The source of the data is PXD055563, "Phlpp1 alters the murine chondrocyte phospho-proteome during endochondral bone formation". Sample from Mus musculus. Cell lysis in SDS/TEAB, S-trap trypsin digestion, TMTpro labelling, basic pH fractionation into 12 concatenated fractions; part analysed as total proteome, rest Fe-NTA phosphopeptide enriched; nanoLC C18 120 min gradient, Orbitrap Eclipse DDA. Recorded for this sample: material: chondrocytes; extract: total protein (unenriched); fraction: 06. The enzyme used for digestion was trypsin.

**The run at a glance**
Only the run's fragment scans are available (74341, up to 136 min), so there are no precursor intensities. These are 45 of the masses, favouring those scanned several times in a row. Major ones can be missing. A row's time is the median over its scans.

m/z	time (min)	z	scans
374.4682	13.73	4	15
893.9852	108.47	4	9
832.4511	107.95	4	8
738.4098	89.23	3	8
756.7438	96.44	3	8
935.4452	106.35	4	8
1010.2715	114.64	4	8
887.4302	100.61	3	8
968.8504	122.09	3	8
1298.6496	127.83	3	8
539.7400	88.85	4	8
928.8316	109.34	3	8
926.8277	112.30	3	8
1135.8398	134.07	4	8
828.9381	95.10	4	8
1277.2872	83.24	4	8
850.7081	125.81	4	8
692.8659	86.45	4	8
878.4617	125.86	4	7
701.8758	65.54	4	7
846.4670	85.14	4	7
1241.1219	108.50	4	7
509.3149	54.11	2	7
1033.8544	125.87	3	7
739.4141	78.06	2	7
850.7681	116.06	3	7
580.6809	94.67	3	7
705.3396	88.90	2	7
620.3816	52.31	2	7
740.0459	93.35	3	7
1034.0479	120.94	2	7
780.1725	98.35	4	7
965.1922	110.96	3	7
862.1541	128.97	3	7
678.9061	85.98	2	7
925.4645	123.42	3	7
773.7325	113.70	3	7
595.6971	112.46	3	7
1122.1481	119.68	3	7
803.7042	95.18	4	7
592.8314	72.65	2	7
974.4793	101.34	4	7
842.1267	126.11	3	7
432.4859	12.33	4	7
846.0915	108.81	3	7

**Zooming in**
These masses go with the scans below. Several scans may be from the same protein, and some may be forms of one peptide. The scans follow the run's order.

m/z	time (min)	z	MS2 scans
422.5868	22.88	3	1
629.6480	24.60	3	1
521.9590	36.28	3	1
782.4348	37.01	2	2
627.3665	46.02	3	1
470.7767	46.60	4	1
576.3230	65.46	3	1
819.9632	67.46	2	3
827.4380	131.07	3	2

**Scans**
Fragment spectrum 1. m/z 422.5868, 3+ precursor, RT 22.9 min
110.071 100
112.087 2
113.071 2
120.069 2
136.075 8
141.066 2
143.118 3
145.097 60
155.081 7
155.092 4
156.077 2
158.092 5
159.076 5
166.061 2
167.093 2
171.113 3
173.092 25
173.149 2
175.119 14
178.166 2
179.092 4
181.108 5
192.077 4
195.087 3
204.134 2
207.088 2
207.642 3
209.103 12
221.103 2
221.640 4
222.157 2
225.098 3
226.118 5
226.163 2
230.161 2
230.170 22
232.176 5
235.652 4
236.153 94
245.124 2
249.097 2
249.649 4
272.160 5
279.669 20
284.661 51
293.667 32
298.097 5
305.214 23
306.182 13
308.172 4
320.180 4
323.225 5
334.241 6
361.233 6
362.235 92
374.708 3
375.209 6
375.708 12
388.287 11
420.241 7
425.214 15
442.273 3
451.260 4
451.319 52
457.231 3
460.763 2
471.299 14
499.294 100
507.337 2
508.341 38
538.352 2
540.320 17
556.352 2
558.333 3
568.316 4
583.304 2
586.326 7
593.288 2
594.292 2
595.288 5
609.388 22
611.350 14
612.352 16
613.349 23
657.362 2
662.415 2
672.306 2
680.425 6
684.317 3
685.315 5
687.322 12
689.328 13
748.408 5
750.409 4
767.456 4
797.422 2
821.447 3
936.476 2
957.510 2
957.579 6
Candidate: [+304.2071]-GHSATGK[+304.2071], 99%
From: Dedicator of cytokinesis protein 1 (Dock1, Q8BUR4)
Ions assigned: 110.07 (H immonium), 141.07 (int(SA-H2O)), 145.10 (int(AT-CO)), 155.08 (int(AT-H2O)), 159.08 (int(SA)), 173.09 (int(AT)), 207.09 (int(HS-H2O)), 225.10 (int(HS)), 226.16 (y1++), 284.66 (b3-H2O++), 293.67 (b3++), 305.21 (whole tag), 320.18 (b4-H2O++), 334.24 (a1), 362.24 (b1), 451.32 (y1), 471.30 (a2), 499.29 (b2), 508.34 (y2), 558.33 (a3), 568.32 (b3-H2O), 586.33 (b3), 609.39 (y3), 657.36 (b4), 662.42 (y4-H2O), 680.43 (y4), 767.46 (y5), 797.42 (b6-H2O)

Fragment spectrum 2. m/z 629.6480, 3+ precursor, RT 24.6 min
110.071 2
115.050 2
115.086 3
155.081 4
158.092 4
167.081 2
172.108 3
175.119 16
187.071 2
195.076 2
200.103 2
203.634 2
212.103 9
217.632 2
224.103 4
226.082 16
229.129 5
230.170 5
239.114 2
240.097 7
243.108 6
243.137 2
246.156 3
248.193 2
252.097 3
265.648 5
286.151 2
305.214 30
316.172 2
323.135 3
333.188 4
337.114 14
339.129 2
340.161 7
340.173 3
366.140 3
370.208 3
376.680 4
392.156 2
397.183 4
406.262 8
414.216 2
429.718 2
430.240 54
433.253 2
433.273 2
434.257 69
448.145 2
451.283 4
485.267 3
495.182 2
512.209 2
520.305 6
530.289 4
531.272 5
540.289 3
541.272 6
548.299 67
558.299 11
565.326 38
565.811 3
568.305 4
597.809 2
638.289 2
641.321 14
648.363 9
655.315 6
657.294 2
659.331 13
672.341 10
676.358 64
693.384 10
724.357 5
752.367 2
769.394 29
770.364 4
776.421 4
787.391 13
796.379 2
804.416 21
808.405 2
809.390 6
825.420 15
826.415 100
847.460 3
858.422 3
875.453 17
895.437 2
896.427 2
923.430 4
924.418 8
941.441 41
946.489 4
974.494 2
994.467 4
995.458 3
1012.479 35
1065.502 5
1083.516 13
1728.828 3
Candidate: [+304.2071]-ENQQAAN[+0.9840]GPNQPSAR, 99%
From: Y-box-binding protein 3 (Ybx3, Q9JKB3)
Ions assigned: 155.08 (int(GP)), 158.09 (y1-NH3), 172.11 (int(QA-CO)), 175.12 (y1), 187.07 (int(AN[+0.9840])), 200.10 (int(QA)), 212.10 (int(PN)), 229.13 (y2-NH3), 243.11 (int(NQ)), 246.16 (y2), 305.21 (whole tag), 333.19 (y3), 340.16 (int(PNQ)), 397.18 (int(GPNQ)), 406.26 (a1), 430.24 (y4), 434.26 (b1), 520.31 (a2), 530.29 (b2-H2O), 531.27 (b2-NH3), 540.29 (y5-H2O), 541.27 (y5-NH3), 548.30 (b2), 558.30 (y5), 648.36 (a3), 655.32 (y6-NH3), 659.33 (b3-NH3), 672.34 (y6), 676.36 (b3), 752.37 (y7-NH3), 769.39 (y7), 776.42 (a4), 787.39 (b4-NH3), 804.42 (b4), 808.41 (y8-H2O), 809.39 (y8-NH3), 826.42 (y8), 847.46 (a5), 858.42 (b5-NH3), 875.45 (b5), 923.43 (y9-H2O), 924.42 (y9-NH3), 941.44 (y9), 946.49 (b6), 994.47 (y10-H2O), 995.46 (y10-NH3), 1012.48 (y10), 1065.50 (y11-H2O), 1083.52 (y11)

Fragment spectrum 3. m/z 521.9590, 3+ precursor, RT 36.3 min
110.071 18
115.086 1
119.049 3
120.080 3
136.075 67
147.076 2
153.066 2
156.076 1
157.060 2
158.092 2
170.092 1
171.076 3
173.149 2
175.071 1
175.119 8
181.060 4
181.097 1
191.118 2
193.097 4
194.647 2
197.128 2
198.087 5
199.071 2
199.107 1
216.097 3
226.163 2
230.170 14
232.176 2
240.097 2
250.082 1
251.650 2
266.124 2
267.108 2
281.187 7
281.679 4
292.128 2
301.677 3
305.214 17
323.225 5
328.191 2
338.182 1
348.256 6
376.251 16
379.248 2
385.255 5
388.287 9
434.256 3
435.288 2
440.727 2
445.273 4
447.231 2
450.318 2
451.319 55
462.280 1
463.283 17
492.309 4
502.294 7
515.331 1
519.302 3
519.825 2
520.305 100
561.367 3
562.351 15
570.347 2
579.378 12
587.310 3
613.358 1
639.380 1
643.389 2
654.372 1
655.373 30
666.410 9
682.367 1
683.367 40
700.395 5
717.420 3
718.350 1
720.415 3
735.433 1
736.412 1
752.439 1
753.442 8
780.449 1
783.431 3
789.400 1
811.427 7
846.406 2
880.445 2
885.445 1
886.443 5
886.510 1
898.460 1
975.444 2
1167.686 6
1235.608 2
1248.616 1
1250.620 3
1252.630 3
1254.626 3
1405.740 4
Candidate: [+304.2071]-ASGYQSSQK[+304.2071], 99%
From: Hepatoma-derived growth factor (Hdgf, P51859)
Ions assigned: 136.08 (Y immonium), 147.08 (int(SS-CO)), 157.06 (int(SS-H2O)), 175.07 (int(SS)), 198.09 (int(QS-H2O)), 216.10 (int(QS)), 226.16 (y1++), 281.68 (y2-NH3++), 292.13 (int(YQ)), 305.21 (whole tag), 348.26 (a1), 376.25 (b1), 435.29 (a2), 445.27 (b2-H2O), 451.32 (y1), 463.28 (b2), 492.31 (a3), 502.29 (b3-H2O), 520.31 (b3), 561.37 (y2-H2O), 562.35 (y2-NH3), 579.38 (y2), 655.37 (a4), 666.41 (y3), 683.37 (b4), 735.43 (y4-H2O), 736.41 (y4-NH3), 753.44 (y4), 783.43 (a5), 811.43 (b5), 880.45 (b6-H2O), 898.46 (b6)

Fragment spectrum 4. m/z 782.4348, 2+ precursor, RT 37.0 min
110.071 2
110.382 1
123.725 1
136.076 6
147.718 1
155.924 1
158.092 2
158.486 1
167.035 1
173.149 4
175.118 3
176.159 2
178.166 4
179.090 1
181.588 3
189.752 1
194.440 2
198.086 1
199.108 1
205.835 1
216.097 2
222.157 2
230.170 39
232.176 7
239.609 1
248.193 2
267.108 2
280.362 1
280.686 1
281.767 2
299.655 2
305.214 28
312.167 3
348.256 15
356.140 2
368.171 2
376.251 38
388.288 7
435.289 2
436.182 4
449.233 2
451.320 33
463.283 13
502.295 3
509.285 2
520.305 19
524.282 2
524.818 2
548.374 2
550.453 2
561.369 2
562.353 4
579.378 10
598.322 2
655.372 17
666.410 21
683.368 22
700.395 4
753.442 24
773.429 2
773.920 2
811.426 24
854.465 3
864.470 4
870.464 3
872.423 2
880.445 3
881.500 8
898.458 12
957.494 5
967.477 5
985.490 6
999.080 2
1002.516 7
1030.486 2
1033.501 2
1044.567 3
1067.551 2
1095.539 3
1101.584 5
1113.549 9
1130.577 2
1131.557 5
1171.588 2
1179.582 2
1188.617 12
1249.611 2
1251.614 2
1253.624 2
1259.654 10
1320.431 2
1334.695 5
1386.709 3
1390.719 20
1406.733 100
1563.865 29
Same neutral mass as scan 3, at another charge. Shared peaks include scan 3's b3, b4, b5, b6, y1, y2, y3 and y4.
Candidate: [+304.2071]-ASGYQSSQK[+304.2071], 99%
From: Hepatoma-derived growth factor (Hdgf, P51859)
Ions assigned: 136.08 (Y immonium), 198.09 (int(QS-H2O)), 216.10 (int(QS)), 305.21 (whole tag), 348.26 (a1), 376.25 (b1), 435.29 (a2), 436.18 (int(SGYQ)), 451.32 (y1), 463.28 (b2), 502.30 (b3-H2O), 520.31 (b3), 561.37 (y2-H2O), 562.35 (y2-NH3), 579.38 (y2), 655.37 (a4), 666.41 (y3), 683.37 (b4), 753.44 (y4), 773.43 (precursor-H2O++), 773.92 (precursor-NH3++), 811.43 (b5), 864.47 (y5-NH3), 870.46 (a6), 880.45 (b6-H2O), 881.50 (y5), 898.46 (b6), 957.49 (a7), 967.48 (b7-H2O), 985.49 (b7), 1044.57 (y6), 1095.54 (b8-H2O), 1101.58 (y7), 1113.55 (b8), 1171.59 (y8-NH3), 1188.62 (y8), 1563.87 (precursor)

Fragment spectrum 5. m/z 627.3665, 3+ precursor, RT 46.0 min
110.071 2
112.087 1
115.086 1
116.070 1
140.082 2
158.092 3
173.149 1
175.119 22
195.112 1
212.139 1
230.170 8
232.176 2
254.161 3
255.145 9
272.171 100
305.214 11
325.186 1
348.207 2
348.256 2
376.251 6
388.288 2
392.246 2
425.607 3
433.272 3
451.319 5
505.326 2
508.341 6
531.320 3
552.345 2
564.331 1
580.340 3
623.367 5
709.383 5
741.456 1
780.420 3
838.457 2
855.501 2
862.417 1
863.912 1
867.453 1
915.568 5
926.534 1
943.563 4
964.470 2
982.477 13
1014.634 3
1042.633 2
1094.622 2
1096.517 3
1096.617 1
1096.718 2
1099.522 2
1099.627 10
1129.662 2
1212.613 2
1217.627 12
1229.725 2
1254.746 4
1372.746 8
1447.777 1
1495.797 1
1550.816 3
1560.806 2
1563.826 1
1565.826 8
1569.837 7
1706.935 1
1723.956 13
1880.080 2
Candidate: [+304.2071]-SRPLNAVSQDGK[+304.2071], 90%
From: Y-box-binding protein 3 (Ybx3, Q9JKB3)
Ions assigned: 112.09 (R-NH3 immonium), 305.21 (whole tag), 392.25 (b1), 451.32 (y1), 508.34 (y2), 531.32 (b2-NH3), 623.37 (y3), 741.46 (b4-NH3), 838.46 (y5), 855.50 (b5-NH3), 915.57 (a6), 926.53 (b6-NH3), 943.56 (b6), 1014.63 (a7), 1042.63 (b7), 1129.66 (b8), 1372.75 (b10), 1880.08 (precursor)

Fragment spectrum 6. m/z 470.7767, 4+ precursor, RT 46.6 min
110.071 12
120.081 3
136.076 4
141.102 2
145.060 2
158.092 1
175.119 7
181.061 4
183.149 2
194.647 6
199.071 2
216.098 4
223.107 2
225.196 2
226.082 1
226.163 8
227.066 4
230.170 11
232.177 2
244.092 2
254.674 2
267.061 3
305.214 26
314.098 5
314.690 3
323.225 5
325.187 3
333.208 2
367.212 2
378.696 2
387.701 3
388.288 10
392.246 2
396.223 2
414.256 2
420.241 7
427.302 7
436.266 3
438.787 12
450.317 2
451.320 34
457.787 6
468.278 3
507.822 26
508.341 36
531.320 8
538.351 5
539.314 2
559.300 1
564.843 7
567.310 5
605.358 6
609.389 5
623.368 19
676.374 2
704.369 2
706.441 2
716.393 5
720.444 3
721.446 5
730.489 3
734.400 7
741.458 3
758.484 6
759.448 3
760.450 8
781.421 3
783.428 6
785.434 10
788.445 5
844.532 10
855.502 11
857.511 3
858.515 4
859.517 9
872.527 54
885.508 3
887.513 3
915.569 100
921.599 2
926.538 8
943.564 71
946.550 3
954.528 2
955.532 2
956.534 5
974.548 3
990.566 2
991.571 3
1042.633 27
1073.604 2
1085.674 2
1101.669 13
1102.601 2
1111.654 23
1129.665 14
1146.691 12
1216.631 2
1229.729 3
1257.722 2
The same neutral mass as scan 5, in a different charge state. Recurring here: that scan's b1, b6, b7, b8, y1, y2 and y3.
Candidate: [+304.2071]-SRPLNAVSQDGK[+304.2071], 99%
From: Y-box-binding protein 3 (Ybx3, Q9JKB3)
Ions assigned: 216.10 (int(SQ)), 226.16 (y1++), 244.09 (int(QD)), 254.67 (y2++), 305.21 (whole tag), 314.69 (b3-NH3++), 325.19 (int(PLN)), 367.21 (y4-H2O++), 392.25 (b1), 396.22 (int(PLNA)), 451.32 (y1), 508.34 (y2), 531.32 (b2-NH3), 605.36 (y3-H2O), 623.37 (y3), 730.49 (a4), 734.40 (y4-NH3), 741.46 (b4-NH3), 758.48 (b4), 844.53 (a5), 855.50 (b5-NH3), 872.53 (b5), 915.57 (a6), 926.54 (b6-NH3), 943.56 (b6), 1042.63 (b7), 1101.67 (a8), 1111.65 (b8-H2O), 1129.67 (b8), 1229.73 (a9), 1257.72 (b9)

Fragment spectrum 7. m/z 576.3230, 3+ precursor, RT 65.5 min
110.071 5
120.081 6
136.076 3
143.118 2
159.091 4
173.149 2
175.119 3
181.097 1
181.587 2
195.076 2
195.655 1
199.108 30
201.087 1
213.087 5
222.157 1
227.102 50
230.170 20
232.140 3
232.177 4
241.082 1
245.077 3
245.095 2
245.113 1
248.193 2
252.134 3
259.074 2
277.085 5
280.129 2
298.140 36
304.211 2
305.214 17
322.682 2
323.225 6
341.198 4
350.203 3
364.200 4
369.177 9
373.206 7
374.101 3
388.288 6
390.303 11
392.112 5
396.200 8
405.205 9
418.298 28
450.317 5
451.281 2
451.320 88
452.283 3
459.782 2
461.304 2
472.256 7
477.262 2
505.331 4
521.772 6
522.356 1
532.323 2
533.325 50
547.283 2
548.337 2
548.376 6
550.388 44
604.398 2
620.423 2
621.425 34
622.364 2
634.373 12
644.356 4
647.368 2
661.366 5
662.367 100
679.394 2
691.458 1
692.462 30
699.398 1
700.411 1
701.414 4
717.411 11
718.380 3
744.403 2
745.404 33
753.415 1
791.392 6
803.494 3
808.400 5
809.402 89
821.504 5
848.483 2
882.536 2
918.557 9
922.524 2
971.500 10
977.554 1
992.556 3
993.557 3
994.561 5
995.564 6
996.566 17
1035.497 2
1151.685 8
Candidate: [+304.2071]-IDEM[+15.9949]PEAAVK[+304.2071], 99%
From: Hepatoma-derived growth factor (Hdgf, P51859)
Ions assigned: 199.11 (int(PE-CO)), 201.09 (int(EA)), 227.10 (int(PE)), 245.08 (int(DE)), 245.10 (int(M[+15.9949]P)), 259.07 (int(EM[+15.9949]-H2O)), 277.09 (int(EM[+15.9949])), 280.13 (int(PEA-H2O)), 298.14 (int(PEA)), 305.21 (whole tag), 369.18 (int(PEAA)), 374.10 (int(DEM[+15.9949]-H2O)), 390.30 (a1), 392.11 (int(DEM[+15.9949])), 418.30 (b1), 451.32 (y1), 459.78 (y6++), 505.33 (a2), 533.33 (b2), 550.39 (y2), 604.40 (y3-NH3), 621.43 (y3), 634.37 (a3), 644.36 (b3-H2O), 662.37 (b3), 692.46 (y4), 745.40 (b4-CH4SO), 791.39 (b4-H2O), 803.49 (y5-H2O), 809.40 (b4), 821.50 (y5), 918.56 (y6), 971.50 (b6-CH4SO), 1035.50 (b6)

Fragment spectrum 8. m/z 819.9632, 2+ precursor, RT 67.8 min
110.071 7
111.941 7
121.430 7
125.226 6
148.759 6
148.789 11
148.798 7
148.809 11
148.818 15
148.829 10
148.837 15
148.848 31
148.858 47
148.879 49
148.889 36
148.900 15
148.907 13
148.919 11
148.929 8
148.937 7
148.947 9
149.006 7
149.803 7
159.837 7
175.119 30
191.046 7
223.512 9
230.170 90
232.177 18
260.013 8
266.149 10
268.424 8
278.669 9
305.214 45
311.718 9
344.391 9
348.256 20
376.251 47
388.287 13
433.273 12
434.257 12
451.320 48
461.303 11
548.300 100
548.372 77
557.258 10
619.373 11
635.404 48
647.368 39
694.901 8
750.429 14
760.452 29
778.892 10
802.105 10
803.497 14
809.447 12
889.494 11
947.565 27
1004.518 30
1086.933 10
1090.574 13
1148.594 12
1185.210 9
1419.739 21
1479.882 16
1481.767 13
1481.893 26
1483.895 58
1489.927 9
Candidate: [+304.2071]-AGDVLEDSPK[+304.2071], 99%
From: Hepatoma-derived growth factor (Hdgf, P51859)
Ions assigned: 305.21 (whole tag), 348.26 (a1), 376.25 (b1), 433.27 (b2), 451.32 (y1), 548.30 (b3), 548.37 (y2), 619.37 (a4), 635.40 (y3), 647.37 (b4), 750.43 (y4), 760.45 (b5), 889.49 (b6), 1004.52 (b7)

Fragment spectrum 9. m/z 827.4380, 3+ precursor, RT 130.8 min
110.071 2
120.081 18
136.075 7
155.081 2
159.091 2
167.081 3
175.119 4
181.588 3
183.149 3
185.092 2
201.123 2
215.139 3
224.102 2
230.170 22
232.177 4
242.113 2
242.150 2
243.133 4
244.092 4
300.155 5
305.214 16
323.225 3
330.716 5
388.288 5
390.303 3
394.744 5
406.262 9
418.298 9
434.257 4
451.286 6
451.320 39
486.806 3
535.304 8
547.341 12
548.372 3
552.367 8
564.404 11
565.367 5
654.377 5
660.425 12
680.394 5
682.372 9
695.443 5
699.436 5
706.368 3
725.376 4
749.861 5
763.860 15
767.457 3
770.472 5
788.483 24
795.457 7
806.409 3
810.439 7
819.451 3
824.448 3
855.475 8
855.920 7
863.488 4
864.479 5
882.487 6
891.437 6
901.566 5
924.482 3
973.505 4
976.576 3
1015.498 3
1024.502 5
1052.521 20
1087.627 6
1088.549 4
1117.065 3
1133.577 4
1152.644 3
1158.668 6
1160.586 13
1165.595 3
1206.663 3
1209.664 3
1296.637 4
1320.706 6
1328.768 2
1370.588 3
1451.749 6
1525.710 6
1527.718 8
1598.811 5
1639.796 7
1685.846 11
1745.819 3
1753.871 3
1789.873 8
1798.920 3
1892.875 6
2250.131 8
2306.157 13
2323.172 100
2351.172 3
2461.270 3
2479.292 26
Candidate: not identified
A peptide near this m/z would explain some peaks: [+304.2071]-ELLQLADALGPSIC[+57.0215]MLK[+304.2071] (3+, m/z 827.47): 451.32 (y1), 547.34 (b2), 564.40 (y2), 660.43 (b3), 695.44 (y3), 788.48 (b4), 855.48 (y4), 901.57 (b5), 1087.63 (b7), 1152.64 (y7), 1158.67 (b8), 1209.66 (y8), 1328.77 (b10)

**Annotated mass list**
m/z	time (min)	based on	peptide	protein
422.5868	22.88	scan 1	[+304.2071]-GHSATGK[+304.2071]	Dock1
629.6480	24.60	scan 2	[+304.2071]-ENQQAAN[+0.9840]GPNQPSAR	Ybx3
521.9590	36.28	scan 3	[+304.2071]-ASGYQSSQK[+304.2071]	Hdgf
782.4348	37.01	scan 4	[+304.2071]-ASGYQSSQK[+304.2071]	Hdgf
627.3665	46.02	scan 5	[+304.2071]-SRPLNAVSQDGK[+304.2071]	Ybx3
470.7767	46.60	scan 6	[+304.2071]-SRPLNAVSQDGK[+304.2071]	Ybx3
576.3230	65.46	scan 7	[+304.2071]-IDEM[+15.9949]PEAAVK[+304.2071]	Hdgf
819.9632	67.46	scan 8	[+304.2071]-AGDVLEDSPK[+304.2071]	Hdgf
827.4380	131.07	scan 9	no label	-

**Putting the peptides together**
- Scans 2, 5 and 6: 2 peptides of Y-box-binding protein 3 (Ybx3, Q9JKB3). These scans cover residues 301-315 and 328-339 of its 361 residues.
- Scans 3, 4, 7 and 8: 3 peptides of Hepatoma-derived growth factor (Hdgf, P51859). These scans cover residues 30-39, 97-105 and 158-167 of its 237 residues.